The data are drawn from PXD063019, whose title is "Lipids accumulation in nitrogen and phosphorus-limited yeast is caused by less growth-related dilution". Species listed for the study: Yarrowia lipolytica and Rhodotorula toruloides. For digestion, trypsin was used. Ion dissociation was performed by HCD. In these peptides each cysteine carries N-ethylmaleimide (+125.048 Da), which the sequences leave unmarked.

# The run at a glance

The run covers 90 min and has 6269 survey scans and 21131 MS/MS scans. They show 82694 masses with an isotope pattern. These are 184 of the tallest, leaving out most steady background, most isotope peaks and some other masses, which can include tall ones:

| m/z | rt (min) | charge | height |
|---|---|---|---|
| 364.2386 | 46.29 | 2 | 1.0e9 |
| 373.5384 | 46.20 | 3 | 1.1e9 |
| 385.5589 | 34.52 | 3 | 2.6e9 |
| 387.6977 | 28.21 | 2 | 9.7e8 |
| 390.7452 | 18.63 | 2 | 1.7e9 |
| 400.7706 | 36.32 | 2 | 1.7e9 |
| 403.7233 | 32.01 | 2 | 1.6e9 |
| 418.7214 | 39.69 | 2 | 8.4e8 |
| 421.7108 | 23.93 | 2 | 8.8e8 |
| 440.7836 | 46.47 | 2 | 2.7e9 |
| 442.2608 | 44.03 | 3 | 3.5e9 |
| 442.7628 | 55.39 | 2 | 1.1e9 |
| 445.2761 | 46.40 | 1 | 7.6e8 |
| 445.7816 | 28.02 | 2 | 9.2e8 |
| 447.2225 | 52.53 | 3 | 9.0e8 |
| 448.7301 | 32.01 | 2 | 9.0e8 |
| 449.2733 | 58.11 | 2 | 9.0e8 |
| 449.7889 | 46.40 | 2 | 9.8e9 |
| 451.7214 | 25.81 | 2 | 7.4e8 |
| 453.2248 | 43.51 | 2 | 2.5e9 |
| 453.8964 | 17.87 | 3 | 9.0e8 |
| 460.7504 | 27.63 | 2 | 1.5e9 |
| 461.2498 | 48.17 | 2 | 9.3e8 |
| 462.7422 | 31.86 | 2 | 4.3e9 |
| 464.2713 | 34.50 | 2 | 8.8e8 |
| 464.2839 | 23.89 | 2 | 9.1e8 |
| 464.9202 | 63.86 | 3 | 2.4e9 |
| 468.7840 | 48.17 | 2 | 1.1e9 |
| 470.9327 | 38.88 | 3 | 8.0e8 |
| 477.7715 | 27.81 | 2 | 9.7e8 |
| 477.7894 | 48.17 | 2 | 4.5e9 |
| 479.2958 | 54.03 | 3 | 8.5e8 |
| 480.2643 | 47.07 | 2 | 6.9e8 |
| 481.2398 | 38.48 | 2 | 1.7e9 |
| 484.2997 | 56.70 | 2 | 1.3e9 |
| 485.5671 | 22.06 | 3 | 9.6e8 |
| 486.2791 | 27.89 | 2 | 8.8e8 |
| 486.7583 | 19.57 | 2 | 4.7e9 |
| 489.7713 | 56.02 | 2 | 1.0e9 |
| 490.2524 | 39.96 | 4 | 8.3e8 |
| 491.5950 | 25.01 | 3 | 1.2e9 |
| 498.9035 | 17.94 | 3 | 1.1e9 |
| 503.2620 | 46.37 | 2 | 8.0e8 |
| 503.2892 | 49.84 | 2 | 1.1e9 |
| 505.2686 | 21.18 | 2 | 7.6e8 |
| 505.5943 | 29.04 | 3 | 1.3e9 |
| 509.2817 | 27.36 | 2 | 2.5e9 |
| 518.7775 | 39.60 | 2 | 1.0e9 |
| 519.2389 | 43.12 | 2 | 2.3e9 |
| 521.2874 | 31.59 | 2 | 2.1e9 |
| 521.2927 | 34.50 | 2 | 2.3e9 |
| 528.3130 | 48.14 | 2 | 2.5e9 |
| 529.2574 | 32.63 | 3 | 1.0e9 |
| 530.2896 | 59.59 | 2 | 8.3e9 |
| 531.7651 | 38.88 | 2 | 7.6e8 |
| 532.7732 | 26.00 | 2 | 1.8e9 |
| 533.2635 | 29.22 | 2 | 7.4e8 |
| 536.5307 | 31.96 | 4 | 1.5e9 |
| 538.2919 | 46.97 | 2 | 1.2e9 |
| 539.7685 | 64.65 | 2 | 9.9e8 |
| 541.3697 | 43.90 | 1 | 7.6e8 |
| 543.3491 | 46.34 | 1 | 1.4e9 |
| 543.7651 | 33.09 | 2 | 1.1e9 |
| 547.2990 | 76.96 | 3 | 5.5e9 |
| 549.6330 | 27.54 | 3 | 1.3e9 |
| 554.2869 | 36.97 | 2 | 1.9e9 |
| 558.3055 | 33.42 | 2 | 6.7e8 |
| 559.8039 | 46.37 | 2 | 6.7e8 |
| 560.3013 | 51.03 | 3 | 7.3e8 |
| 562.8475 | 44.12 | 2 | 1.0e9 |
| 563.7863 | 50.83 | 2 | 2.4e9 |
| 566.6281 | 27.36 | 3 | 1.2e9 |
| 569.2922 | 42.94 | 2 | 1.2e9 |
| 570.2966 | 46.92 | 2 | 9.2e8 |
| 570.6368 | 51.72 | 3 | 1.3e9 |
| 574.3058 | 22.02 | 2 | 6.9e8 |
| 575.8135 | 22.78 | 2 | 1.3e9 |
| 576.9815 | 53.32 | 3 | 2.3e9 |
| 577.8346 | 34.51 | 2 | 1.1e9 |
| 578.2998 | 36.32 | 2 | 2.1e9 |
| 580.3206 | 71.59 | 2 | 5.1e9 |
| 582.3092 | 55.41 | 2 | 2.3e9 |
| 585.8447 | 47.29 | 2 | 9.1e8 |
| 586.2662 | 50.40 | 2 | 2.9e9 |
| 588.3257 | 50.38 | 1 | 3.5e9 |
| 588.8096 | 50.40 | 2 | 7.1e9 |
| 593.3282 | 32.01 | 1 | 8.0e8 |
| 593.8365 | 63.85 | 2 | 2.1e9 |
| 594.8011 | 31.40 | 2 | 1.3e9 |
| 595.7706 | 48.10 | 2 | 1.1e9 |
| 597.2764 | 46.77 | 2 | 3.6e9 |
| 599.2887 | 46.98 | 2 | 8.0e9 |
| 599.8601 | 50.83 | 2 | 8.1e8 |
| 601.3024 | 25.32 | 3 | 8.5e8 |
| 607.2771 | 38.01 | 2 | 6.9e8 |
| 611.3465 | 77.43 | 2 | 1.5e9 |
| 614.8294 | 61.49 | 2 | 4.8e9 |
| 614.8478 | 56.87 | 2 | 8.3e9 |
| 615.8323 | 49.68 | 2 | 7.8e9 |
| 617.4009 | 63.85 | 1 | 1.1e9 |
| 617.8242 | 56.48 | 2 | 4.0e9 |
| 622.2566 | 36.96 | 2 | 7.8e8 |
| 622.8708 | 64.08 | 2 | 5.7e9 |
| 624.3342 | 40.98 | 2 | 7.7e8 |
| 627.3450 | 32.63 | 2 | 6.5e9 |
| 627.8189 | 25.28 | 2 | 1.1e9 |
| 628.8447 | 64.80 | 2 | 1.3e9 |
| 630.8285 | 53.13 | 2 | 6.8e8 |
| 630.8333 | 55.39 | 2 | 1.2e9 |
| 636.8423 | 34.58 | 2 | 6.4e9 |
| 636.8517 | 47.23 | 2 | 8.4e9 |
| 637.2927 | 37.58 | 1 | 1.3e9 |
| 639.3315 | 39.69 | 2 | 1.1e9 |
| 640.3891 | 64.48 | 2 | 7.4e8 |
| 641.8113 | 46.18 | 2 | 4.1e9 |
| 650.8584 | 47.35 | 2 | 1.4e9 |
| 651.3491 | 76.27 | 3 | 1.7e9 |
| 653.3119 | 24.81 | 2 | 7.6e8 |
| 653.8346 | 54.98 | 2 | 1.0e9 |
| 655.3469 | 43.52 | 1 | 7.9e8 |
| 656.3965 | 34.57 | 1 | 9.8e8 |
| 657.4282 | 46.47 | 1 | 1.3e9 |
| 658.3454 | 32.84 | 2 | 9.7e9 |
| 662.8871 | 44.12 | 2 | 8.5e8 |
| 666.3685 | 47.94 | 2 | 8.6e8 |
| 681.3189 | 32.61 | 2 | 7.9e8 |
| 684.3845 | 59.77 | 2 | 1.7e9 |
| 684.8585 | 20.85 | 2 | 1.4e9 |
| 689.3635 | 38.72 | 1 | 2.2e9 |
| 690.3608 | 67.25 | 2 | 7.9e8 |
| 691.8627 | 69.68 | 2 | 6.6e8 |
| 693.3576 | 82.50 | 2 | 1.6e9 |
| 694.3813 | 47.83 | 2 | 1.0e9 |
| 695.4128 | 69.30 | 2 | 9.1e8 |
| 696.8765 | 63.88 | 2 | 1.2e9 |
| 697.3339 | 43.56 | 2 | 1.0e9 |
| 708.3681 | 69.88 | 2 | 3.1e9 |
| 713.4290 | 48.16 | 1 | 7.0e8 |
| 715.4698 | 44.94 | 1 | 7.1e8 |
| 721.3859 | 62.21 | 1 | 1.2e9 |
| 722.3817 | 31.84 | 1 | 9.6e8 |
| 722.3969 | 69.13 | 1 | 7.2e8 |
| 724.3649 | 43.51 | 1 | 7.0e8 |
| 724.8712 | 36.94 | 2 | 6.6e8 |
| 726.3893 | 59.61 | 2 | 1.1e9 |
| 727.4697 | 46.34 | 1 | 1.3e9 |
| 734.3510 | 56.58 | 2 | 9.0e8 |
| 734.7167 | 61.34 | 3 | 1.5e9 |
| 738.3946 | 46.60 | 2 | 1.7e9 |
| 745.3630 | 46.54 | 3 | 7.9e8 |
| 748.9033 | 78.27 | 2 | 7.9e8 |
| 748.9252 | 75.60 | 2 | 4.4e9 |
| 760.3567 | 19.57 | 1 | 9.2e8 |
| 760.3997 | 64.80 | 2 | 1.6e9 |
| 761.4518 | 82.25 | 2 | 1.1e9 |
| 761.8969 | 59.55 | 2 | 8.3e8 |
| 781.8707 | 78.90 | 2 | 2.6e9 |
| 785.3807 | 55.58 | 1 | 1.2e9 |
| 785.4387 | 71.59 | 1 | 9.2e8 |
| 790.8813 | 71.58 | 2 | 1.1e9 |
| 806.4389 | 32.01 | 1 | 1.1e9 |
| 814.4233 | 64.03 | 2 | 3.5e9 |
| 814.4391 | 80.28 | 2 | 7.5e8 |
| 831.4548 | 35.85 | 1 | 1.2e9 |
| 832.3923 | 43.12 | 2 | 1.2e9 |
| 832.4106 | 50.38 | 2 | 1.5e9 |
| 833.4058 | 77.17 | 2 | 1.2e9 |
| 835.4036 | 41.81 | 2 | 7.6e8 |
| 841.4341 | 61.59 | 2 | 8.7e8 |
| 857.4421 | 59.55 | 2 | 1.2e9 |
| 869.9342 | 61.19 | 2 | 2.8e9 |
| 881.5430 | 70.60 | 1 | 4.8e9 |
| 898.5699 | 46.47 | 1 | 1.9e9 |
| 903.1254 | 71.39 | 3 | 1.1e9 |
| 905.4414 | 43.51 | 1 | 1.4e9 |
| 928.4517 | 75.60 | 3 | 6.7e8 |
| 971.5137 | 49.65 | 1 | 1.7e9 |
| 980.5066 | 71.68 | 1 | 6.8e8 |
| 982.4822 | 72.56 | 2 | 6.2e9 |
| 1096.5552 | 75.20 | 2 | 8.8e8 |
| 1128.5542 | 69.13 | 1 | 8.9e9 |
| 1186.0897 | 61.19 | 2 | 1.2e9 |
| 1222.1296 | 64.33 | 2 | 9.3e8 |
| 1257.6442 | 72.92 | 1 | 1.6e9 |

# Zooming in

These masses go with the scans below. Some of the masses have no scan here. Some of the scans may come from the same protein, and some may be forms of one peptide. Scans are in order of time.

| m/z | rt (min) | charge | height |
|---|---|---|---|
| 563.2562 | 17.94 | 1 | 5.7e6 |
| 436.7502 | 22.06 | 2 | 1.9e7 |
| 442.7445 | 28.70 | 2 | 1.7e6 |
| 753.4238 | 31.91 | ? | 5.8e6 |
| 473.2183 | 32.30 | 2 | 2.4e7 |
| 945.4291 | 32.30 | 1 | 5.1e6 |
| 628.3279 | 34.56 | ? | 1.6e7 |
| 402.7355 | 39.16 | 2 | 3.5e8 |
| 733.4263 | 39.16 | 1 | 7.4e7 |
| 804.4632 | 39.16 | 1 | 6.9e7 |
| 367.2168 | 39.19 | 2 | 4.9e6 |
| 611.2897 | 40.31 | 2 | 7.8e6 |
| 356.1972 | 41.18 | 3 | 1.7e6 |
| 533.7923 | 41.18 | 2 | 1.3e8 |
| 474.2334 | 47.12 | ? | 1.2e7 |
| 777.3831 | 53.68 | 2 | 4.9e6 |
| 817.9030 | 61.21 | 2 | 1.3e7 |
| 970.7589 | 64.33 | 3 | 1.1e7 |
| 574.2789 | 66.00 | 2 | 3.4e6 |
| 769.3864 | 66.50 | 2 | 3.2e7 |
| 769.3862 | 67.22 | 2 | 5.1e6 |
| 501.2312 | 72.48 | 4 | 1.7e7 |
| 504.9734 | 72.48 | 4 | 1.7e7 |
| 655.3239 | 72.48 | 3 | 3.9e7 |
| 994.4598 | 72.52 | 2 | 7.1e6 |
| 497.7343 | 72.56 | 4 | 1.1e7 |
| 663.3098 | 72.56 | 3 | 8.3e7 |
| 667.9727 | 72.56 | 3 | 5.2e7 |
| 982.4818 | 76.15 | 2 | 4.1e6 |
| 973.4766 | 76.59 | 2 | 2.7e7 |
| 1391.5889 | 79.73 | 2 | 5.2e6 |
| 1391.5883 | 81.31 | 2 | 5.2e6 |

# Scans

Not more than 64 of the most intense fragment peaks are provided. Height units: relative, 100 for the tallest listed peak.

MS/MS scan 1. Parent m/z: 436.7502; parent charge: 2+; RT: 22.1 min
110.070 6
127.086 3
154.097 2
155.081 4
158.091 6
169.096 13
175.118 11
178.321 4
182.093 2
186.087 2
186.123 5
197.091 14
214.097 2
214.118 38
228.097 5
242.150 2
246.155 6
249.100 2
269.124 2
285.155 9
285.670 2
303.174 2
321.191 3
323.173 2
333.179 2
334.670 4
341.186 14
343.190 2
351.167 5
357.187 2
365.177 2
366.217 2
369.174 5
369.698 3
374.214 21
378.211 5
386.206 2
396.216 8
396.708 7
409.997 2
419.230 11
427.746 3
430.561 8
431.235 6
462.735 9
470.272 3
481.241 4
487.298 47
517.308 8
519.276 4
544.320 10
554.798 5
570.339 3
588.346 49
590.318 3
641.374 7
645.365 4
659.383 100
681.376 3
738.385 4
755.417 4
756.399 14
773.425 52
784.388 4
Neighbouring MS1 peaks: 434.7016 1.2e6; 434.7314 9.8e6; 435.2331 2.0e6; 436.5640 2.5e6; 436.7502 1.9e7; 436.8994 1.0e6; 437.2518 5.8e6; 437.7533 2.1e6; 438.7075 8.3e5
Fragment ions: 175.118 (y1), 246.155 (y2), 374.214 (y3), 487.298 (y4), 588.346 (y5), 659.383 (y6), 773.425 (y7), 214.118 (b2), 285.155 (b3), 386.206 (b4), 158.091 (y1-NH3), 357.187 (y3-NH3), 470.272 (y4-NH3), 570.339 (y5-H2O), 285.670 (y5-H2O^2+), 641.374 (y6-H2O), 321.191 (y6-H2O^2+), 755.417 (y7-H2O), 756.399 (y7-NH3), 378.211 (y7-H2O^2+), 197.091 (b2-NH3), 369.174 (b4-NH3), 186.123 (a2), 427.746 (precursor-H2O^2+), 186.087 (int(NA)), 242.150 (int(LQ))
Peptide call: VNATLQAR 99%

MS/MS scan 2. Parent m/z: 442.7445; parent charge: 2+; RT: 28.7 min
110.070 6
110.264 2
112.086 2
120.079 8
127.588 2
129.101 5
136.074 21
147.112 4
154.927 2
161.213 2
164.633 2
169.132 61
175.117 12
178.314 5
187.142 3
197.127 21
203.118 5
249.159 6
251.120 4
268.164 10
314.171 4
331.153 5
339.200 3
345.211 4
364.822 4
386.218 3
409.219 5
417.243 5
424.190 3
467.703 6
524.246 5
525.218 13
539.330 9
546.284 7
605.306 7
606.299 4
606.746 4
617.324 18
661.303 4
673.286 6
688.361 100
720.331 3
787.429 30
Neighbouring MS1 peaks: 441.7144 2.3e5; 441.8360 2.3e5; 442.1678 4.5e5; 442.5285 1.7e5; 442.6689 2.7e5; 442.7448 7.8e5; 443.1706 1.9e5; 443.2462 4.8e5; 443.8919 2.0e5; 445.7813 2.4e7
Fragment ions: 175.117 (y1), 417.243 (y3), 546.284 (y4), 617.324 (y5), 688.361 (y6), 787.429 (y7), 197.127 (b2), 268.164 (b3), 339.200 (b4), 169.132 (a2), 314.171 (int(AEL)), 112.086 (R-NH3 immonium)
Peptide call: PVAAELER 99%

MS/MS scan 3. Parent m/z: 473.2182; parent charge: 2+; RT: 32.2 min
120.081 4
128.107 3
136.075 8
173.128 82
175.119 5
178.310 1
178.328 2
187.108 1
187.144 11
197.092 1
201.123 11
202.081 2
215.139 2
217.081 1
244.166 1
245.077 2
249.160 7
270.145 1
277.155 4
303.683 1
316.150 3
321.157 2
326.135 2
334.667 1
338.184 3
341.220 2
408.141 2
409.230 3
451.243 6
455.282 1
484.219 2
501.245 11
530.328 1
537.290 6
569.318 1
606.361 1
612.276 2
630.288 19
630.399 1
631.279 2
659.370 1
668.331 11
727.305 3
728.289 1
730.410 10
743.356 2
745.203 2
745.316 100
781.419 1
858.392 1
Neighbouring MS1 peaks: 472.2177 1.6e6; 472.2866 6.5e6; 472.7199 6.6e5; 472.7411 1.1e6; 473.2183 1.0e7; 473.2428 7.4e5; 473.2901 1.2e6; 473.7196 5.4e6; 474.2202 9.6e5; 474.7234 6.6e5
Fragment ions: 175.119 (y1), 338.184 (y2), 501.245 (y3), 630.288 (y4), 745.316 (y5), 858.392 (y6), 201.123 (b2), 316.150 (b3), 321.157 (y2-NH3), 484.219 (y3-NH3), 612.276 (y4-H2O), 727.305 (y5-H2O), 728.289 (y5-NH3), 173.128 (a2), 217.081 (int(DE-CO)), 245.077 (int(DE)), 408.141 (int(DEY)), 136.075 (Y immonium)
Peptide call: SIDEYYR 99%

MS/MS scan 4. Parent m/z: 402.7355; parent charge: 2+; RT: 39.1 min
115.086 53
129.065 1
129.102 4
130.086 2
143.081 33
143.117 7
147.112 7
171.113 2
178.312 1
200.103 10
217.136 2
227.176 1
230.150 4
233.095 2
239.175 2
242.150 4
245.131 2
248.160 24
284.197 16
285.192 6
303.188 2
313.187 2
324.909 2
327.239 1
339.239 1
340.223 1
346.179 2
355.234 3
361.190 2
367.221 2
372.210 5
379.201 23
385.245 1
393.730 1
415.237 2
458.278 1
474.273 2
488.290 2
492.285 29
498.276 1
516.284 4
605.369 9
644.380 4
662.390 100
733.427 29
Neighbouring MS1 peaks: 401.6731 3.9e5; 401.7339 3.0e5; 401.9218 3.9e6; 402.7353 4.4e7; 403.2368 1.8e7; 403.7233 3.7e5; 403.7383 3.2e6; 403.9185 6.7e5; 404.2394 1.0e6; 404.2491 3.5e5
Fragment ions: 147.112 (y1), 248.160 (y2), 379.201 (y3), 492.285 (y4), 605.369 (y5), 303.188 (y5^2+), 662.390 (y6), 733.427 (y7), 367.221 (y7^2+), 143.081 (b2), 200.103 (b3), 313.187 (b4), 129.102 (y1-H2O), 130.086 (y1-NH3), 230.150 (y2-H2O), 361.190 (y3-H2O), 474.273 (y4-H2O), 644.380 (y6-H2O), 115.086 (a2), 285.192 (a4), 393.730 (precursor-H2O^2+), 129.065 (int(AG)), 143.117 (int(GL-CO)), 171.113 (int(GL)), 217.136 (int(LM-CO)), 227.176 (int(LL)), 233.095 (int(MT)), 242.150 (int(AGL)), 245.131 (int(LM)), 284.197 (int(GLL)), 346.179 (int(LMT)), 355.234 (int(AGLL)), 415.237 (int(GLLM))
Peptide call: AAGLLMTK 99%

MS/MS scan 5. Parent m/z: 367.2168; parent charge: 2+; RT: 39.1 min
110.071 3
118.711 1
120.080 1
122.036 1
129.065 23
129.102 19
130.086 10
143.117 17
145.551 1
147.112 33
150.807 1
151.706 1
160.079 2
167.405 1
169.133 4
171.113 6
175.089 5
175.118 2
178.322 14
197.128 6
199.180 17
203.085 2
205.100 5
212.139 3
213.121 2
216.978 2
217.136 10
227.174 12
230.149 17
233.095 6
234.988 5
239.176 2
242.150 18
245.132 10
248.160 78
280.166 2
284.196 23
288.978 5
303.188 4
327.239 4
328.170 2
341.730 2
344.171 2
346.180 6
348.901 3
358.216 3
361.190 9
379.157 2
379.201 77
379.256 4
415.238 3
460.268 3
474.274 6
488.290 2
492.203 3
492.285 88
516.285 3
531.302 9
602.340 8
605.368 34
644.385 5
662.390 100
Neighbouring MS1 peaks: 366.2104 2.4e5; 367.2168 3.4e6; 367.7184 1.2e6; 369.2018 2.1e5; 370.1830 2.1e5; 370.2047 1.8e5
Relative to scan 4, this peptide measures about 71.04 Da lighter. The two peak together, so the shorter may have broken off the longer in the ion source. The peaks in common include that scan's y1, y2, y3, y4, y5, y5^2+ and y6. Moved by the same mass: that scan's b3 to 129.065 (b2 here), b4 to 242.150 (b3 here).
Fragment ions: 147.112 (y1), 248.160 (y2), 379.201 (y3), 492.285 (y4), 605.368 (y5), 303.188 (y5^2+), 662.390 (y6), 129.065 (b2), 242.150 (b3), 129.102 (y1-H2O), 130.086 (y1-NH3), 230.149 (y2-H2O), 361.190 (y3-H2O), 474.274 (y4-H2O), 644.385 (y6-H2O), 358.216 (precursor-H2O^2+), 143.117 (int(GL-CO)), 171.113 (int(GL)), 199.180 (int(LL-CO)), 205.100 (int(MT-CO)), 217.136 (int(LM-CO)), 227.174 (int(LL)), 233.095 (int(MT)), 245.132 (int(LM)), 284.196 (int(GLL)), 328.170 (int(LMT-H2O)), 346.180 (int(LMT)), 415.238 (int(GLLM))
Peptide call: AGLLMTK 99%

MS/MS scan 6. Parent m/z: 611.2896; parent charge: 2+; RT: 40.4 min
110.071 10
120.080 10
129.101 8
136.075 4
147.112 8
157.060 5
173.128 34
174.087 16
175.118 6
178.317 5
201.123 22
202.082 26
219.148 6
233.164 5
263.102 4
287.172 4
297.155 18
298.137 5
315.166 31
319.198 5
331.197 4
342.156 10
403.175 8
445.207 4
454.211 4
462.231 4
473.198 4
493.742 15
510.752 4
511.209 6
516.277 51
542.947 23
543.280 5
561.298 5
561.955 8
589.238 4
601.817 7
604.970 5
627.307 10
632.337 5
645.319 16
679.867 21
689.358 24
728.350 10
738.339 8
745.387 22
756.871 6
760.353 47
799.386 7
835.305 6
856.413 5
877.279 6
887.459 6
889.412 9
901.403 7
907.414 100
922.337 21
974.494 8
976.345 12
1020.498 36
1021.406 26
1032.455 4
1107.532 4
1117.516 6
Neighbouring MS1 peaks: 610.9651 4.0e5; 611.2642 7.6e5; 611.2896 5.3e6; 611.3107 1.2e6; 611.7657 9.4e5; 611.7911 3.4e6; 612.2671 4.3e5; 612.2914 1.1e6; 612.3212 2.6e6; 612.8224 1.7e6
Fragment ions: 147.112 (y1), 516.277 (y5), 645.319 (y6), 760.353 (y7), 907.414 (y8), 454.211 (y8^2+), 1020.498 (y9), 510.752 (y9^2+), 1107.532 (y10), 202.082 (b2), 315.166 (b3), 462.231 (b4), 129.101 (y1-H2O), 627.307 (y6-H2O), 297.155 (b3-H2O), 298.137 (b3-NH3), 445.207 (b4-NH3), 174.087 (a2), 287.172 (a3), 173.128 (int(SL-CO)), 201.123 (int(SL)), 263.102 (int(FD)), 120.080 (F immonium)
Peptide call: NSLFDEPGSQK 99%

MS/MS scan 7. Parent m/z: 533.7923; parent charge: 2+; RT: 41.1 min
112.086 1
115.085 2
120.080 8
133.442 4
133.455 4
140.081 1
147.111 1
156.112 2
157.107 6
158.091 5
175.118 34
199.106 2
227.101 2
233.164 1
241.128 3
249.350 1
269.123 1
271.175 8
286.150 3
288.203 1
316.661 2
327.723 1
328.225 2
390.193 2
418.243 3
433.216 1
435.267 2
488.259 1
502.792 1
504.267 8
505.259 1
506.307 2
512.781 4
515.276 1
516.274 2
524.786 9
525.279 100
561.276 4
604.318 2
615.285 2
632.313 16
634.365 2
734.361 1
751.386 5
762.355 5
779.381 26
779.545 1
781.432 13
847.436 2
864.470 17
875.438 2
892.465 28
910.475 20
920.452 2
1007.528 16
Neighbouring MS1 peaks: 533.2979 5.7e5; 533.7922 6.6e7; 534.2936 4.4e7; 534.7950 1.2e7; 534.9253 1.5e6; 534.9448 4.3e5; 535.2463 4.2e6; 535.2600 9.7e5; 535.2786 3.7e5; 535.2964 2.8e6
Fragment ions: 175.118 (y1), 288.203 (y2), 435.267 (y3), 506.307 (y4), 634.365 (y5), 781.432 (y6), 910.475 (y7), 286.150 (b2), 433.216 (b3), 561.276 (b4), 632.313 (b5), 316.661 (b5^2+), 779.381 (b6), 390.193 (b6^2+), 892.465 (b7), 157.107 (y1-H2O), 158.091 (y1-NH3), 271.175 (y2-NH3), 418.243 (y3-NH3), 269.123 (b2-NH3), 615.285 (b5-NH3), 762.355 (b6-NH3), 875.438 (b7-NH3), 604.318 (a5), 751.386 (a6), 864.470 (a7), 524.786 (precursor-H2O^2+), 525.279 (precursor-NH3^2+), 112.086 (R-NH3 immonium), 120.080 (F immonium)
Peptide call: REFQAFIR 99%

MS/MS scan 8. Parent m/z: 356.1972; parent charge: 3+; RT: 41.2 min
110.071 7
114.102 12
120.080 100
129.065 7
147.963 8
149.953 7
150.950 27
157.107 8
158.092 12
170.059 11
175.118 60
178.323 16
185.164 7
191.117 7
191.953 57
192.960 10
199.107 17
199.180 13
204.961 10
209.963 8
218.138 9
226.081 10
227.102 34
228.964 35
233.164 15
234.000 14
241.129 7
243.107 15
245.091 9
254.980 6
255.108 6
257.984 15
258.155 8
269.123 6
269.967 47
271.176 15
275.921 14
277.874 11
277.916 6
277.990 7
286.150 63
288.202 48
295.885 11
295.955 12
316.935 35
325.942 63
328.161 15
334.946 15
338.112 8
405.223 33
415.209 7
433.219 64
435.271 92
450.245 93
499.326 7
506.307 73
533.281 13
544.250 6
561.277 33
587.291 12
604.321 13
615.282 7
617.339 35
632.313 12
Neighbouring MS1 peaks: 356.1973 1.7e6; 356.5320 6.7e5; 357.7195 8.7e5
The same neutral mass as scan 7, in a different charge state and at about the same time. Shared peaks include that scan's b2, b3, b4, b5, y1, y2, y3 and y4.
Fragment ions: 175.118 (y1), 288.202 (y2), 435.271 (y3), 218.138 (y3^2+), 506.307 (y4), 286.150 (b2), 433.219 (b3), 561.277 (b4), 632.313 (b5), 157.107 (y1-H2O), 158.092 (y1-NH3), 271.176 (y2-NH3), 617.339 (y5-NH3), 269.123 (b2-NH3), 415.209 (b3-H2O), 544.250 (b4-NH3), 615.282 (b5-NH3), 258.155 (a2), 405.223 (a3), 533.281 (a4), 604.321 (a5), 120.080 (F immonium)
Peptide call: REFQAFIR 99%

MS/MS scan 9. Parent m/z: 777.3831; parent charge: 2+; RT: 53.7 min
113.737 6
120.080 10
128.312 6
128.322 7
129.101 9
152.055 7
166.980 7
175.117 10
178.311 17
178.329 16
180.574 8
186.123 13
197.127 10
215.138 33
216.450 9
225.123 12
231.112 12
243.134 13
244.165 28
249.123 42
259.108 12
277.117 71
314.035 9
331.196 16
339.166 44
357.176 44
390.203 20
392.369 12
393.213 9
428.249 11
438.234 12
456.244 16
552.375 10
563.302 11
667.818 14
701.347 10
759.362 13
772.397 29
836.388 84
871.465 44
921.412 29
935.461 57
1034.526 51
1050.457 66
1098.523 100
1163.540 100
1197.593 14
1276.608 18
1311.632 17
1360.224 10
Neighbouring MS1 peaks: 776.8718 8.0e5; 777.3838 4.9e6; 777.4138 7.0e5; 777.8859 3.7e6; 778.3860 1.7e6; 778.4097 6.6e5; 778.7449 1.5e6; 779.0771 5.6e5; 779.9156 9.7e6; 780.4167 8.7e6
Fragment ions: 175.117 (y1), 836.388 (y7), 935.461 (y8), 1098.523 (y9), 1197.593 (y10), 1311.632 (y11), 243.134 (b2), 357.176 (b3), 456.244 (b4), 772.397 (y7-CH4SO), 871.465 (y8-CH4SO), 1034.526 (y9-CH4SO), 225.123 (b2-H2O), 339.166 (b3-H2O), 438.234 (b4-H2O), 701.347 (b6-NH3), 215.138 (a2), 428.249 (a4)
Peptide call: EINVYVGM[Oxidation]TDLQR 99%

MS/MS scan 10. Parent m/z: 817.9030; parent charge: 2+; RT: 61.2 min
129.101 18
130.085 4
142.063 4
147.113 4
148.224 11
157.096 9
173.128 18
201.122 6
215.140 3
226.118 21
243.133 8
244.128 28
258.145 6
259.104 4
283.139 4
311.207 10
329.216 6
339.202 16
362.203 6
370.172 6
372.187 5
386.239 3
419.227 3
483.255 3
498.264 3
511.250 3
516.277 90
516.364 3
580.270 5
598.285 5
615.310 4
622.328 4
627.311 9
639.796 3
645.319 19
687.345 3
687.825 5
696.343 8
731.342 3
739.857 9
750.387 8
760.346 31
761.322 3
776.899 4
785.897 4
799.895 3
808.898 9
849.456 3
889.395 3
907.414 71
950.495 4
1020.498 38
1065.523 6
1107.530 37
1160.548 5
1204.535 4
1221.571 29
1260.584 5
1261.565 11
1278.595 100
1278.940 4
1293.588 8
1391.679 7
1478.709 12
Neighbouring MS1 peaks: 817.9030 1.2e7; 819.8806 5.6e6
Relative to scan 6, this peptide measures about 413.23 Da heavier. Shared peaks include that scan's y1, y5, y6, y7, y8, y9 and y10. Shifted by that mass: that scan's b2 to 615.310 (b7 here).
Fragment ions: 147.113 (y1), 362.203 (y3), 419.227 (y4), 516.277 (y5), 645.319 (y6), 760.346 (y7), 907.414 (y8), 1020.498 (y9), 1107.530 (y10), 1221.571 (y11), 1278.595 (y12), 639.796 (y12^2+), 1391.679 (y13), 696.343 (y13^2+), 1478.709 (y14), 739.857 (y14^2+), 157.096 (b2), 244.128 (b3), 615.310 (b7), 130.085 (y1-NH3), 258.145 (y2-NH3), 498.264 (y5-H2O), 627.311 (y6-H2O), 1204.535 (y11-NH3), 1260.584 (y12-H2O), 1261.565 (y12-NH3), 687.825 (y13-NH3^2+), 731.342 (y14-NH3^2+), 226.118 (b3-H2O), 339.202 (b4-H2O), 511.250 (b6-NH3), 598.285 (b7-NH3), 129.101 (a2), 808.898 (precursor-H2O^2+), 173.128 (int(SI-CO)), 201.122 (int(SI)), 259.104 (int(GNS)), 370.172 (int(PGSQ)), 372.187 (int(SIGN))
Peptide call: GVSIGNSLFDEPGSQK 99%

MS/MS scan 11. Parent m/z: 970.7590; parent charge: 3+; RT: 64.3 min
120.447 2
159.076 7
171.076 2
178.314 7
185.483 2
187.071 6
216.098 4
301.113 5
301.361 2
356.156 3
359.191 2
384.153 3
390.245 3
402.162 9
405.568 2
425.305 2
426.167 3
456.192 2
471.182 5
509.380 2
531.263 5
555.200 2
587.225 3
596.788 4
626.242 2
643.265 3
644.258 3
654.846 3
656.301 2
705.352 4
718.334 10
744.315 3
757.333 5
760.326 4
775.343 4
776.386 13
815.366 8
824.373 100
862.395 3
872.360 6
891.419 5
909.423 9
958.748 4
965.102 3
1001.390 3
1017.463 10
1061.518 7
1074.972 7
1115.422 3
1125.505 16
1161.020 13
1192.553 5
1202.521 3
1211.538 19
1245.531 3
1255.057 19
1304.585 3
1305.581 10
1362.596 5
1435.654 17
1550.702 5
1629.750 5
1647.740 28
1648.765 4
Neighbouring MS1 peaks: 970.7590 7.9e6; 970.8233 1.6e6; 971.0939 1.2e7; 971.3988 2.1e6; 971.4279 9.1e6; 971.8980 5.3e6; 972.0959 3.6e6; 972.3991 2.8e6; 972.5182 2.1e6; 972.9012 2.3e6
Fragment ions: 390.245 (y3), 705.352 (y6), 776.386 (y7), 891.419 (y8), 1061.518 (y10), 531.263 (y10^2+), 1192.553 (y11), 596.788 (y11^2+), 1435.654 (y13), 718.334 (y13^2+), 1550.702 (y14), 1647.740 (y15), 824.373 (y15^2+), 909.423 (y17^2+), 1017.463 (y19^2+), 1074.972 (y20^2+), 1125.505 (y21^2+), 1161.020 (y22^2+), 1211.538 (y23^2+), 1255.057 (y24^2+), 1305.581 (y25^2+), 1362.596 (y26^2+), 187.071 (b2), 301.113 (b3), 402.162 (b4), 1629.750 (y15-H2O), 815.366 (y15-H2O^2+), 1202.521 (y23-H2O^2+), 384.153 (b4-H2O), 471.182 (b5-H2O), 643.265 (b7-H2O), 644.258 (b7-NH3), 744.315 (b8-H2O), 1245.531 (b13-H2O), 159.076 (a2), 216.098 (int(NT)), 587.225 (int(PDGWM))
Peptide call: DANTSTATDSEGIPDGWMGLDAGEESRK 99%

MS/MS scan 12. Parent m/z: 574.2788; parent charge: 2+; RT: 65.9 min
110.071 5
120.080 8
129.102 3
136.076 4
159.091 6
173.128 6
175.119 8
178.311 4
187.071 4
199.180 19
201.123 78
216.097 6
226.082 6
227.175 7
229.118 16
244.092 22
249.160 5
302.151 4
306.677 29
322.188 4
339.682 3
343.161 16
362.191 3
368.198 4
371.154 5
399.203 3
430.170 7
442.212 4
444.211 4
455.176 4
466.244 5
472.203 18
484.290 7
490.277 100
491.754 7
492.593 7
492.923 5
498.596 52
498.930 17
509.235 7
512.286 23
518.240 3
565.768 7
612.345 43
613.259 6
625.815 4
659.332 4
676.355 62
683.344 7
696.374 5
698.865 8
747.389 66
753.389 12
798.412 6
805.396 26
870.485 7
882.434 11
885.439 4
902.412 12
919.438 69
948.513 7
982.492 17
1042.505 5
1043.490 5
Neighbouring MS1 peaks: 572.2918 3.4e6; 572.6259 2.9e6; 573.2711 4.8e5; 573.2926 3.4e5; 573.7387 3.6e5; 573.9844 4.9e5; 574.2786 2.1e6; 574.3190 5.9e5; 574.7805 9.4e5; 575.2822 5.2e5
Fragment ions: 175.119 (y1), 322.188 (y2), 490.277 (y4), 676.355 (y5), 805.396 (y6), 919.438 (y7), 229.118 (b2), 343.161 (b3), 472.203 (b4), 659.332 (y5-NH3), 902.412 (y7-NH3), 455.176 (b4-NH3), 201.123 (a2), 444.211 (a4), 565.768 (precursor-NH3^2+), 216.097 (int(NE-CO)), 226.082 (int(NE-H2O)), 244.092 (int(NE)), 430.170 (int(NEW)), 120.080 (F immonium), 159.091 (W immonium)
Peptide call: DINEWPAFR 99%

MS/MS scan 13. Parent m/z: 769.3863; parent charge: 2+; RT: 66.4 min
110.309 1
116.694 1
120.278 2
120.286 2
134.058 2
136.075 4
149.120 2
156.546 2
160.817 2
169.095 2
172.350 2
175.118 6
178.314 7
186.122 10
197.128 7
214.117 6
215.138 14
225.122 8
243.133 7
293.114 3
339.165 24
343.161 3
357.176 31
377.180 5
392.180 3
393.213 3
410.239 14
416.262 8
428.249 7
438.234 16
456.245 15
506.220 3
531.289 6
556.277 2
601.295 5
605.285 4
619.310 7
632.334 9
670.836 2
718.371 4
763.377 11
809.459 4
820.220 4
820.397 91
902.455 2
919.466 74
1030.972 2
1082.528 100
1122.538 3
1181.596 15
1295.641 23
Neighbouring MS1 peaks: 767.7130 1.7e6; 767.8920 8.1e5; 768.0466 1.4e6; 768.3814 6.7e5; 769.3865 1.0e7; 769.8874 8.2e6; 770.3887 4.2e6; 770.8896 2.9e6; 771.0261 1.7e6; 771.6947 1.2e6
Compared with scan 9, the neutral mass is about 15.99 Da lighter. Recurring here: scan 9's b2, b3, b4 and y1. Shifted by that mass: scan 9's y7 to 820.397, y8 to 919.466, y9 to 1082.528, y10 to 1181.596, y11 to 1295.641.
Fragment ions: 175.118 (y1), 416.262 (y3), 531.289 (y4), 632.334 (y5), 763.377 (y6), 820.397 (y7), 919.466 (y8), 1082.528 (y9), 1181.596 (y10), 1295.641 (y11), 243.133 (b2), 357.176 (b3), 456.245 (b4), 619.310 (b5), 718.371 (b6), 225.122 (b2-H2O), 339.165 (b3-H2O), 438.234 (b4-H2O), 601.295 (b5-H2O), 215.138 (a2), 428.249 (a4), 186.122 (int(NV-CO)), 214.117 (int(NV)), 377.180 (int(NVY)), 136.075 (Y immonium)
Peptide call: EINVYVGMTDLQR 99%

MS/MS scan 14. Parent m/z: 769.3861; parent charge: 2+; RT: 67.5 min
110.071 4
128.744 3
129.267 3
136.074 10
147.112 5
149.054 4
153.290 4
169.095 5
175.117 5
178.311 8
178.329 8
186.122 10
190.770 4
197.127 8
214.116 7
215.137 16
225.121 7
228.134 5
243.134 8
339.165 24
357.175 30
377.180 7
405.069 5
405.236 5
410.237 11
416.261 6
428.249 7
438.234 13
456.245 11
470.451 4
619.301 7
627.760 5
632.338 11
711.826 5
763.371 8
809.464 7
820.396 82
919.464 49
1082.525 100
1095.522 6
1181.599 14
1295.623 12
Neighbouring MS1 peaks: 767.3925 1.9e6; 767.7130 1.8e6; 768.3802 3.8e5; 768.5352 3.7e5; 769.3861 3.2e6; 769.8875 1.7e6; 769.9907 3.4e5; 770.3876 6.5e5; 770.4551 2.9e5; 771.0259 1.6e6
Same precursor as scan 13. Recurring here: that scan's y3, y5, y6, y7, y8, y9, y10 and y11.
Fragment ions: 175.117 (y1), 416.261 (y3), 632.338 (y5), 763.371 (y6), 820.396 (y7), 919.464 (y8), 1082.525 (y9), 1181.599 (y10), 1295.623 (y11), 243.134 (b2), 357.175 (b3), 456.245 (b4), 619.301 (b5), 225.121 (b2-H2O), 339.165 (b3-H2O), 438.234 (b4-H2O), 215.137 (a2), 428.249 (a4), 186.122 (int(NV-CO)), 214.116 (int(NV)), 228.134 (int(IN)), 377.180 (int(NVY)), 136.074 (Y immonium)
Peptide call: EINVYVGMTDLQR 99%

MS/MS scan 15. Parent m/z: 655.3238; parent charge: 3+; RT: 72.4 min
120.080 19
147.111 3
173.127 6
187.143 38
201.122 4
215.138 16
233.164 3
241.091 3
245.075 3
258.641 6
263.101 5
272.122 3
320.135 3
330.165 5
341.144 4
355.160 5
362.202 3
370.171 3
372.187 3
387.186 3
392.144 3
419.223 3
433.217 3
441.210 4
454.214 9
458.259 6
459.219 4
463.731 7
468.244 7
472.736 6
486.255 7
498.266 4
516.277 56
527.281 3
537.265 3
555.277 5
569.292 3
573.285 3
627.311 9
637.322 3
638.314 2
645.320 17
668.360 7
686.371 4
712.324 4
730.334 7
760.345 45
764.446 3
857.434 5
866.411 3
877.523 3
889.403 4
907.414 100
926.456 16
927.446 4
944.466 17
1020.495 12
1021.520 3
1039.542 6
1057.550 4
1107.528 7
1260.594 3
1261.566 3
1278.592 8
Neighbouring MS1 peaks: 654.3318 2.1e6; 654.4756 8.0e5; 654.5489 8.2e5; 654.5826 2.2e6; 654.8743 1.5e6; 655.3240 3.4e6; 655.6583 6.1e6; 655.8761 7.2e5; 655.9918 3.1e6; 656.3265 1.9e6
Against scan 10, the neutral mass is about 329.16 Da heavier. Shared peaks include that scan's y4, y5, y6, y7, y8, y9, y10 and y12. Shifted by that mass: scan 10's b2 to 486.255 (b5 here), b3 to 573.285 (b6 here), b7 to 944.466 (b10 here).
Fragment ions: 147.111 (y1), 362.202 (y3), 419.223 (y4), 516.277 (y5), 258.641 (y5^2+), 645.320 (y6), 760.345 (y7), 907.414 (y8), 454.214 (y8^2+), 1020.495 (y9), 1107.528 (y10), 1278.592 (y12), 215.138 (b2), 330.165 (b3), 387.186 (b4), 486.255 (b5), 573.285 (b6), 686.371 (b7), 857.434 (b9), 944.466 (b10), 1057.550 (b11), 498.266 (y5-H2O), 627.311 (y6-H2O), 889.403 (y8-H2O), 1261.566 (y12-NH3), 866.411 (y17-H2O^2+), 468.244 (b5-H2O), 555.277 (b6-H2O), 668.360 (b7-H2O), 926.456 (b10-H2O), 927.446 (b10-NH3), 1039.542 (b11-H2O), 187.143 (a2), 458.259 (a5), 173.127 (int(SI-CO)), 201.122 (int(SI)), 245.075 (int(DE)), 263.101 (int(FD)), 272.122 (int(DGV)), 370.171 (int(PGSQ)), 372.187 (int(SIGN)), 392.144 (int(FDE)), 120.080 (F immonium)
Peptide call: TLDGVSIGNSLFDEPGSQK 99%

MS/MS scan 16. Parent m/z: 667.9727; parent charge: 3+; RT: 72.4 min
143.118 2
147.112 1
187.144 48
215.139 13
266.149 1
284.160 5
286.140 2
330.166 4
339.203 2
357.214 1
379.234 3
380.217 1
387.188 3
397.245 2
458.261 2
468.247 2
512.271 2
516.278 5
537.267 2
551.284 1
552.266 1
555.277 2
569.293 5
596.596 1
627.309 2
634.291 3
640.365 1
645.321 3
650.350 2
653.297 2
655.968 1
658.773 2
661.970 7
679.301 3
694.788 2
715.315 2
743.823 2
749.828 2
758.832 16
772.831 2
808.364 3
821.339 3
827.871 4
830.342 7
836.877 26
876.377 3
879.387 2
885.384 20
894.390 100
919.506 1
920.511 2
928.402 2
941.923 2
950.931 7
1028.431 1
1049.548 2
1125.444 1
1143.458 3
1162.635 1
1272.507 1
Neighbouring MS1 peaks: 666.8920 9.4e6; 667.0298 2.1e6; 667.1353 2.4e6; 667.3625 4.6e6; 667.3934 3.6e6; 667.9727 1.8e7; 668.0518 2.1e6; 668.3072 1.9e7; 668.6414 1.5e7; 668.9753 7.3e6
Relative to scan 15, the neutral mass is about 37.95 Da heavier. Shared peaks include scan 15's b2, b3, b4, y1, y5 and y6.
Fragment ions: 147.112 (y1), 516.278 (y5), 645.321 (y6), 658.773 (y12^2+), 715.315 (y13^2+), 758.832 (y14^2+), 808.364 (y15^2+), 836.877 (y16^2+), 894.390 (y17^2+), 596.596 (y17^3+), 950.931 (y18^2+), 634.291 (y18^3+), 215.139 (b2), 330.166 (b3), 387.188 (b4), 627.309 (y6-H2O), 749.828 (y14-H2O^2+), 827.871 (y16-H2O^2+), 885.384 (y17-H2O^2+), 941.923 (y18-H2O^2+), 468.247 (b5-H2O), 555.277 (b6-H2O), 187.144 (a2), 661.970 (precursor-H2O^3+), 286.140 (int(LDG)), 357.214 (int(GVSI))
Peptide call: TLDGVSIGNSLFDEPGSQK and a calcium ion in place of two protons (+37.947 Da), position not fixed by the fragments 90%

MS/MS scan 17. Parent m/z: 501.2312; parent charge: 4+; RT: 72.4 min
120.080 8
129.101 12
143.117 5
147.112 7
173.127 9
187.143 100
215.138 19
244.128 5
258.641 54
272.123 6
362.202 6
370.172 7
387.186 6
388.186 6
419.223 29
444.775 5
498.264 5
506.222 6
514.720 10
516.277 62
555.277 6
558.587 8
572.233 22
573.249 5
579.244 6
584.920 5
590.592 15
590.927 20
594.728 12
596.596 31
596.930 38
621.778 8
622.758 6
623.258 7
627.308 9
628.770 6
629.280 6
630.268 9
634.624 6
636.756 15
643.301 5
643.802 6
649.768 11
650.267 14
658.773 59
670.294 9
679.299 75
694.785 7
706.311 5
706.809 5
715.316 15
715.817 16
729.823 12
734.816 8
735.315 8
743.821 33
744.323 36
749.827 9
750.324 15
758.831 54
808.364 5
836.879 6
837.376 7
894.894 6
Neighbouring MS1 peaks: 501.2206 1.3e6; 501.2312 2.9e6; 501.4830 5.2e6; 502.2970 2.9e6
Same neutral mass as scan 16, in a different charge state and at about the same time. Shared peaks include that scan's b4, y1, y5, y12^2+, y13^2+, y14^2+, y15^2+ and y16^2+.
Fragment ions: 147.112 (y1), 362.202 (y3), 419.223 (y4), 516.277 (y5), 258.641 (y5^2+), 630.268 (y11^2+), 658.773 (y12^2+), 715.316 (y13^2+), 758.831 (y14^2+), 808.364 (y15^2+), 836.879 (y16^2+), 215.138 (b2), 387.186 (b4), 129.101 (y1-H2O), 498.264 (y5-H2O), 627.308 (y6-H2O), 649.768 (y12-H2O^2+), 650.267 (y12-NH3^2+), 706.311 (y13-H2O^2+), 706.809 (y13-NH3^2+), 749.827 (y14-H2O^2+), 750.324 (y14-NH3^2+), 555.277 (b6-H2O), 187.143 (a2), 244.128 (int(GVS)), 272.123 (int(DGV)), 370.172 (int(PGSQ)), 120.080 (F immonium), 715.817 (y13^2+ isotope), 837.376 (y16^2+ isotope)
Peptide call: TLDGVSIGNSLFDEPGSQK, carrying a calcium ion in place of two protons (+37.947 Da) at an undetermined site 90%

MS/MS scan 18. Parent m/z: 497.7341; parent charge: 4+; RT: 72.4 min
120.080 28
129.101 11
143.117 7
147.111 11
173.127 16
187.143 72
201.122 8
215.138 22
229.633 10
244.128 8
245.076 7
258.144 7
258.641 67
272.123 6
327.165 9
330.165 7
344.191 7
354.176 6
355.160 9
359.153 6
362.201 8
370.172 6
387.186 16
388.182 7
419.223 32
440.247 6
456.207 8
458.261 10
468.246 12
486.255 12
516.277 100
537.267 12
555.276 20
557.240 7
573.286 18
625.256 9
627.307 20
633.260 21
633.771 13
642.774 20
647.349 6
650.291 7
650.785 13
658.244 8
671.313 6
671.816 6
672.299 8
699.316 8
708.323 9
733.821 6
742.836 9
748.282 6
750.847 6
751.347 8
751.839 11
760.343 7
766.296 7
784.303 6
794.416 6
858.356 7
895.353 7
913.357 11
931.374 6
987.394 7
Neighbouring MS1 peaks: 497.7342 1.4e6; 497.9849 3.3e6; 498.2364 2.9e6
Against scan 15, the neutral mass is about 23.96 Da heavier. The peaks in common include that scan's b4, b5, b6, y1, y3, y4, y5 and y5^2+. Moved by the same mass: scan 15's y7 to 784.303, y8 to 931.374.
Fragment ions: 147.111 (y1), 362.201 (y3), 419.223 (y4), 516.277 (y5), 258.641 (y5^2+), 784.303 (y7), 931.374 (y8), 708.323 (y13^2+), 751.839 (y14^2+), 215.138 (b2), 330.165 (b3), 387.186 (b4), 486.255 (b5), 573.286 (b6), 129.101 (y1-H2O), 258.144 (y2-NH3), 344.191 (y3-H2O), 627.307 (y6-H2O), 766.296 (y7-H2O), 913.357 (y8-H2O), 557.240 (y10-H2O^2+), 642.774 (y12-H2O^2+), 699.316 (y13-H2O^2+), 742.836 (y14-H2O^2+), 468.246 (b5-H2O), 555.276 (b6-H2O), 187.143 (a2), 458.261 (a5), 173.127 (int(SI-CO)), 201.122 (int(SI)), 244.128 (int(GVS)), 272.123 (int(DGV)), 359.153 (int(DGVS)), 370.172 (int(PGSQ)), 120.080 (F immonium)
Peptide call: TLDGVSIGNSLFDEPGSQK and an aluminium ion in place of three protons (+23.958 Da), position not fixed by the fragments 90%

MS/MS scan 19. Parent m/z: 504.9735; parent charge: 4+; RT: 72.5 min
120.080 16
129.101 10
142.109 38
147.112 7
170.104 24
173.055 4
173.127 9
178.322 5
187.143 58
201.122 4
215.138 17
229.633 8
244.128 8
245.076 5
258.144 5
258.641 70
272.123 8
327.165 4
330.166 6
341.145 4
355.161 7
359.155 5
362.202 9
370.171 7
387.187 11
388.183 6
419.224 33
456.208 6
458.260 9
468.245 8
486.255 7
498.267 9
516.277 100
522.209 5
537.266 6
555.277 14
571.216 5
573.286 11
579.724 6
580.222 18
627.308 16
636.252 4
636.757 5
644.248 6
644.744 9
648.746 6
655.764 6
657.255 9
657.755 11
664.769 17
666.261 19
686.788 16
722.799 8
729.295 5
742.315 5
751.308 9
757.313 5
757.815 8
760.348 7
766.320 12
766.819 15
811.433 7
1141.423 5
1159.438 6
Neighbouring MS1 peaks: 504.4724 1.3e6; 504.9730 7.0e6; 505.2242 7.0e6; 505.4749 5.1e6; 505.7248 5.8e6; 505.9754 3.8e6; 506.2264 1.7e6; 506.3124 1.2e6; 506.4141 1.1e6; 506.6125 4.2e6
Relative to scan 15, this peptide measures about 52.92 Da heavier. The peaks in common include that scan's b4, b5, b6, y1, y3, y4, y5 and y5^2+.
Fragment ions: 147.112 (y1), 362.202 (y3), 419.224 (y4), 516.277 (y5), 258.641 (y5^2+), 666.261 (y12^2+), 722.799 (y13^2+), 766.320 (y14^2+), 215.138 (b2), 330.166 (b3), 387.187 (b4), 486.255 (b5), 573.286 (b6), 129.101 (y1-H2O), 258.144 (y2-NH3), 498.267 (y5-H2O), 627.308 (y6-H2O), 657.255 (y12-H2O^2+), 757.313 (y14-H2O^2+), 468.245 (b5-H2O), 555.277 (b6-H2O), 187.143 (a2), 458.260 (a5), 173.055 (int(DG)), 173.127 (int(SI-CO)), 201.122 (int(SI)), 244.128 (int(GVS)), 272.123 (int(DGV)), 359.155 (int(DGVS)), 370.171 (int(PGSQ)), 120.080 (F immonium), 657.755 (y12-H2O^2+ isotope), 757.815 (y14-H2O^2+ isotope), 766.819 (y14^2+ isotope)
Peptide call: TLDGVSIGNSLFDEPGSQK with an iron(III) ion in place of three protons (+52.911 Da) (unlocalised) 90%

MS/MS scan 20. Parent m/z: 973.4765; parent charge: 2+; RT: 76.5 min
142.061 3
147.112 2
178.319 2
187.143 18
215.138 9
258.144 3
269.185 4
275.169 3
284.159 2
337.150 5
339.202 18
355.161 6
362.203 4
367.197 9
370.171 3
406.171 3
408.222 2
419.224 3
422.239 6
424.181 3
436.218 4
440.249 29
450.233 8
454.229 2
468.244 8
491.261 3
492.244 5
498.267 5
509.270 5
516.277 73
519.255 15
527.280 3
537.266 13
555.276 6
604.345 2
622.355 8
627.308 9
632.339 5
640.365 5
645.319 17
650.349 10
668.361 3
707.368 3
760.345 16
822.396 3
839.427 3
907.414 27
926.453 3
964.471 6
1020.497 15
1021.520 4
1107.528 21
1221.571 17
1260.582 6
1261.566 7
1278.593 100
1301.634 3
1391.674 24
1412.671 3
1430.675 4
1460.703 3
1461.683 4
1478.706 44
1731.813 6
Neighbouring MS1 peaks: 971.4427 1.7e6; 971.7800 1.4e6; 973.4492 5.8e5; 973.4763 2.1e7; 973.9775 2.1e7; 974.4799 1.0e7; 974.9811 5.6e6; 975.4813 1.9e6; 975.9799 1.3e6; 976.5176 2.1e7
Against scan 15, the neutral mass is about 18.01 Da lighter. The peaks in common include scan 15's y4, y5, y6, y7, y8, y9, y10 and y12. Moved by the same mass: scan 15's b5 to 468.244, b6 to 555.276, b7 to 668.361, b9 to 839.427, b10 to 926.453.
Fragment ions: 147.112 (y1), 275.169 (y2), 362.203 (y3), 419.224 (y4), 516.277 (y5), 645.319 (y6), 760.345 (y7), 907.414 (y8), 1020.497 (y9), 1107.528 (y10), 1221.571 (y11), 1278.593 (y12), 1391.674 (y13), 1478.706 (y14), 1731.813 (y17), 215.138 (b2), 468.244 (b5), 555.276 (b6), 668.361 (b7), 839.427 (b9), 926.453 (b10), 1301.634 (b13), 1430.675 (b14), 258.144 (y2-NH3), 498.267 (y5-H2O), 627.308 (y6-H2O), 1260.582 (y12-H2O), 1261.566 (y12-NH3), 1460.703 (y14-H2O), 1461.683 (y14-NH3), 450.233 (b5-H2O), 537.266 (b6-H2O), 650.349 (b7-H2O), 707.368 (b8-H2O), 822.396 (b9-NH3), 1021.520 (b11-H2O), 1412.671 (b14-H2O), 187.143 (a2), 284.159 (a3), 440.249 (a5), 527.280 (a6), 640.365 (a7), 964.471 (precursor-H2O^2+), 367.197 (int(LD[Dehydrated]GV)), 370.171 (int(PGSQ))
Peptide call: TLD[Dehydrated]GVSIGNSLFDEPGSQK 85%

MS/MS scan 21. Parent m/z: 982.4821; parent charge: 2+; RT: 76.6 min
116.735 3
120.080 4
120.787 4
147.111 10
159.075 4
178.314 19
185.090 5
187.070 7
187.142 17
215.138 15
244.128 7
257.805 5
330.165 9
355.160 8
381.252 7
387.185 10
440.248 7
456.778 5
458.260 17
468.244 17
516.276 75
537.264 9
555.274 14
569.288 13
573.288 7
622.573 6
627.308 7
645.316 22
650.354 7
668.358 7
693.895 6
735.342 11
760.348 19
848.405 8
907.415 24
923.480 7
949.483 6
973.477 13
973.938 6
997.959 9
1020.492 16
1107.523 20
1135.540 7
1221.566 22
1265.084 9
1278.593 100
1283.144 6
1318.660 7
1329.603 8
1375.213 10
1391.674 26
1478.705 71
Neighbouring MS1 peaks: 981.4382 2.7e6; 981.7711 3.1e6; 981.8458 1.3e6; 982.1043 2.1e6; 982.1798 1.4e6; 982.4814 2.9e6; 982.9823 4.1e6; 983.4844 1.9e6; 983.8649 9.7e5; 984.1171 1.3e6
Same neutral mass as scan 15, in a different charge state, but 4 min later. Shared peaks include that scan's y1, y5, y6, y7, y8, y9, y10 and y12.
Fragment ions: 147.111 (y1), 516.276 (y5), 645.316 (y6), 760.348 (y7), 907.415 (y8), 1020.492 (y9), 1107.523 (y10), 1221.566 (y11), 1278.593 (y12), 1391.674 (y13), 1478.705 (y14), 215.138 (b2), 330.165 (b3), 387.185 (b4), 573.288 (b6), 627.308 (y6-H2O), 468.244 (b5-H2O), 555.274 (b6-H2O), 668.358 (b7-H2O), 187.142 (a2), 973.477 (precursor-H2O^2+), 244.128 (int(GVS)), 120.080 (F immonium)
Peptide call: TLDGVSIGNSLFDEPGSQK 99%

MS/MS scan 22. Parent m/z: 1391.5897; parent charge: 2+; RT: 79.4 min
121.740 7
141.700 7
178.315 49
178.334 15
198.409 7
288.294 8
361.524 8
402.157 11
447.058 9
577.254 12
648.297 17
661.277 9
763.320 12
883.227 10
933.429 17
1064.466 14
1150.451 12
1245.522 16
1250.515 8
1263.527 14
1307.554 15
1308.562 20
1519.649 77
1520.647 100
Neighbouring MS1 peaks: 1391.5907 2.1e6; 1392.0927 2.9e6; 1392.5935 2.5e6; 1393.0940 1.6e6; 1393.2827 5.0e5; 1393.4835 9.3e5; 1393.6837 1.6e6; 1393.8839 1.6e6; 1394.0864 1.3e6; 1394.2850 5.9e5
Against scan 11, this peptide measures about 128.09 Da lighter. Recurring here: that scan's b4. Shifted by that mass: that scan's y6 to 577.254 (y5 here), y7 to 648.297 (y6 here), y8 to 763.320 (y7 here), y10 to 933.429 (y9 here), y11 to 1064.466 (y10 here).
Fragment ions: 577.254 (y5), 648.297 (y6), 763.320 (y7), 933.429 (y9), 1064.466 (y10), 1307.554 (y12), 1519.649 (y14), 402.157 (b4), 661.277 (b7), 1150.451 (b12), 1263.527 (b13), 1245.522 (b13-H2O), 1308.562 (y12 isotope), 1520.647 (y14 isotope)
Peptide call: DANTSTATDSEGIPDGWMGLDAGEESR 90%

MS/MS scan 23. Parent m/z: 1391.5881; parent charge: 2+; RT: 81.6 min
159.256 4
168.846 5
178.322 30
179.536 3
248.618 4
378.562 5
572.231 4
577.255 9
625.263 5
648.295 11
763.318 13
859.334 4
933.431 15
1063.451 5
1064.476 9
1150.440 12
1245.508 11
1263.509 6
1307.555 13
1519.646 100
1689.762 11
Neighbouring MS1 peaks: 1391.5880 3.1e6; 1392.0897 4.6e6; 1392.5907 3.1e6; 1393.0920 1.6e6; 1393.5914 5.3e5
Same precursor as scan 22, but 2 min later. The peaks in common include scan 22's b13, y5, y6, y7, y9, y10, y12 and y14.
Fragment ions: 577.255 (y5), 648.295 (y6), 763.318 (y7), 933.431 (y9), 1064.476 (y10), 1307.555 (y12), 1519.646 (y14), 1689.762 (y16), 1150.440 (b12), 1263.509 (b13), 572.231 (b6-H2O), 859.334 (b9-H2O), 1245.508 (b13-H2O)
Peptide call: DANTSTATDSEGIPDGWMGLDAGEESR 90%

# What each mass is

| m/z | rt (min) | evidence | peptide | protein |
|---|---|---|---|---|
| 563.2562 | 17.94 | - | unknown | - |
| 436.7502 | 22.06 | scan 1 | VNATLQAR | BY PROTMAP: gi|472584647|gb|EMS22233.1| chromatin remodelling complex ATPase chain ISW1 [Rhodosporidium toruloides NP11] gi|647399247|emb|CDR43812.1| RHTO0S08e06172g1_1 [Rhodosporidium toruloides] (A0A0K3CEV6) |
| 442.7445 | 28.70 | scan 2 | PVAAELER | Phosphoglycerate kinase (A0A061BI85) |
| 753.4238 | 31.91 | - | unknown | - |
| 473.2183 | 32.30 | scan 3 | SIDEYYR | BY PROTMAP: gi|472584647|gb|EMS22233.1| chromatin remodelling complex ATPase chain ISW1 [Rhodosporidium toruloides NP11] gi|647399247|emb|CDR43812.1| RHTO0S08e06172g1_1 [Rhodosporidium toruloides] (A0A0K3CEV6) |
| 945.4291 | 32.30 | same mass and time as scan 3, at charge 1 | SIDEYYR | BY PROTMAP: gi|472584647|gb|EMS22233.1| chromatin remodelling complex ATPase chain ISW1 [Rhodosporidium toruloides NP11] gi|647399247|emb|CDR43812.1| RHTO0S08e06172g1_1 [Rhodosporidium toruloides] (A0A0K3CEV6) |
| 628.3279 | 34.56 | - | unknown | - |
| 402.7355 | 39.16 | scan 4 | AAGLLMTK | Phosphoglycerate kinase (A0A061BI85) |
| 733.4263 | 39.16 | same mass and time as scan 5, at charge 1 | AGLLMTK | Phosphoglycerate kinase (A0A061BI85) |
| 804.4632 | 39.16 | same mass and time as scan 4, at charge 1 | AAGLLMTK | Phosphoglycerate kinase (A0A061BI85) |
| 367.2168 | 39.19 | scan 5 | AGLLMTK | Phosphoglycerate kinase (A0A061BI85) |
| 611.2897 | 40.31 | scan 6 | NSLFDEPGSQK | Phosphoglycerate kinase (A0A061BI85) |
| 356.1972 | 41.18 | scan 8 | REFQAFIR | BY PROTMAP: gi|472584647|gb|EMS22233.1| chromatin remodelling complex ATPase chain ISW1 [Rhodosporidium toruloides NP11] gi|647399247|emb|CDR43812.1| RHTO0S08e06172g1_1 [Rhodosporidium toruloides] (A0A0K3CEV6) |
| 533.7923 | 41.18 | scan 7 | REFQAFIR | BY PROTMAP: gi|472584647|gb|EMS22233.1| chromatin remodelling complex ATPase chain ISW1 [Rhodosporidium toruloides NP11] gi|647399247|emb|CDR43812.1| RHTO0S08e06172g1_1 [Rhodosporidium toruloides] (A0A0K3CEV6) |
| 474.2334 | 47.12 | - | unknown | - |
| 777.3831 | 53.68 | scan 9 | EINVYVGM[Oxidation]TDLQR | BY PROTMAP: gi|472584647|gb|EMS22233.1| chromatin remodelling complex ATPase chain ISW1 [Rhodosporidium toruloides NP11] gi|647399247|emb|CDR43812.1| RHTO0S08e06172g1_1 [Rhodosporidium toruloides] (A0A0K3CEV6) |
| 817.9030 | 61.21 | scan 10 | GVSIGNSLFDEPGSQK | Phosphoglycerate kinase (A0A061BI85) |
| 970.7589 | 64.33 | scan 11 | DANTSTATDSEGIPDGWMGLDAGEESRK | Phosphoglycerate kinase (A0A061BI85) |
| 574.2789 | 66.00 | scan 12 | DINEWPAFR | BY PROTMAP: gi|472584647|gb|EMS22233.1| chromatin remodelling complex ATPase chain ISW1 [Rhodosporidium toruloides NP11] gi|647399247|emb|CDR43812.1| RHTO0S08e06172g1_1 [Rhodosporidium toruloides] (A0A0K3CEV6) |
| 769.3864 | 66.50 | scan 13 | EINVYVGMTDLQR | BY PROTMAP: gi|472584647|gb|EMS22233.1| chromatin remodelling complex ATPase chain ISW1 [Rhodosporidium toruloides NP11] gi|647399247|emb|CDR43812.1| RHTO0S08e06172g1_1 [Rhodosporidium toruloides] (A0A0K3CEV6) |
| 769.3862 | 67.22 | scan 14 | EINVYVGMTDLQR | BY PROTMAP: gi|472584647|gb|EMS22233.1| chromatin remodelling complex ATPase chain ISW1 [Rhodosporidium toruloides NP11] gi|647399247|emb|CDR43812.1| RHTO0S08e06172g1_1 [Rhodosporidium toruloides] (A0A0K3CEV6) |
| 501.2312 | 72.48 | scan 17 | TLDGVSIGNSLFDEPGSQK plus a calcium ion in place of two protons (+37.947 Da), site not determined | Phosphoglycerate kinase (A0A061BI85) |
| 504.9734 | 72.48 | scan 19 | TLDGVSIGNSLFDEPGSQK with an iron(III) ion in place of three protons (+52.911 Da); the site is not settled | Phosphoglycerate kinase (A0A061BI85) |
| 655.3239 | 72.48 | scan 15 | TLDGVSIGNSLFDEPGSQK | Phosphoglycerate kinase (A0A061BI85) |
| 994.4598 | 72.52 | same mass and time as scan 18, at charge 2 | TLDGVSIGNSLFDEPGSQK and an aluminium ion in place of three protons (+23.958 Da), position not fixed by the fragments | Phosphoglycerate kinase (A0A061BI85) |
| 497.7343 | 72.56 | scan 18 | TLDGVSIGNSLFDEPGSQK with an aluminium ion in place of three protons (+23.958 Da); the site is not settled | Phosphoglycerate kinase (A0A061BI85) |
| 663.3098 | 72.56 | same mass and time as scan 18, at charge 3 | TLDGVSIGNSLFDEPGSQK, carrying an aluminium ion in place of three protons (+23.958 Da) at an undetermined site | Phosphoglycerate kinase (A0A061BI85) |
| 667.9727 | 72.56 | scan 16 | TLDGVSIGNSLFDEPGSQK + a calcium ion in place of two protons (+37.947 Da) (site open) | Phosphoglycerate kinase (A0A061BI85) |
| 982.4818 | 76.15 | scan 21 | TLDGVSIGNSLFDEPGSQK | Phosphoglycerate kinase (A0A061BI85) |
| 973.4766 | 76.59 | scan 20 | TLD[Dehydrated]GVSIGNSLFDEPGSQK | Phosphoglycerate kinase (A0A061BI85) |
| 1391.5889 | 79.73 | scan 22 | DANTSTATDSEGIPDGWMGLDAGEESR | Phosphoglycerate kinase (A0A061BI85) |
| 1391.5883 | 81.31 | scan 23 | DANTSTATDSEGIPDGWMGLDAGEESR | Phosphoglycerate kinase (A0A061BI85) |

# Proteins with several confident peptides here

- Scans 1, 3, 7, 8, 9, 12, 13 and 14: 5 peptides of BY PROTMAP: gi|472584647|gb|EMS22233.1| chromatin remodelling complex ATPase chain ISW1 [Rhodosporidium toruloides NP11] gi|647399247|emb|CDR43812.1| RHTO0S08e06172g1_1 [Rhodosporidium toruloides] (FGENESH: predicted gene_5.508, A0A0K3CEV6). These scans cover residues 93-100, 465-477, 804-810, 915-922 and 1044-1052 of its 1156 residues.
- Scans 2, 4, 5, 6, 10, 11, 15, 16, 17, 18, 19, 20, 21, 22 and 23: 8 peptides of Phosphoglycerate kinase (FGENESH: predicted gene_8.31, A0A061BI85). These scans cover residues 82-89, 188-195, 250-268 and 298-325 of its 421 residues.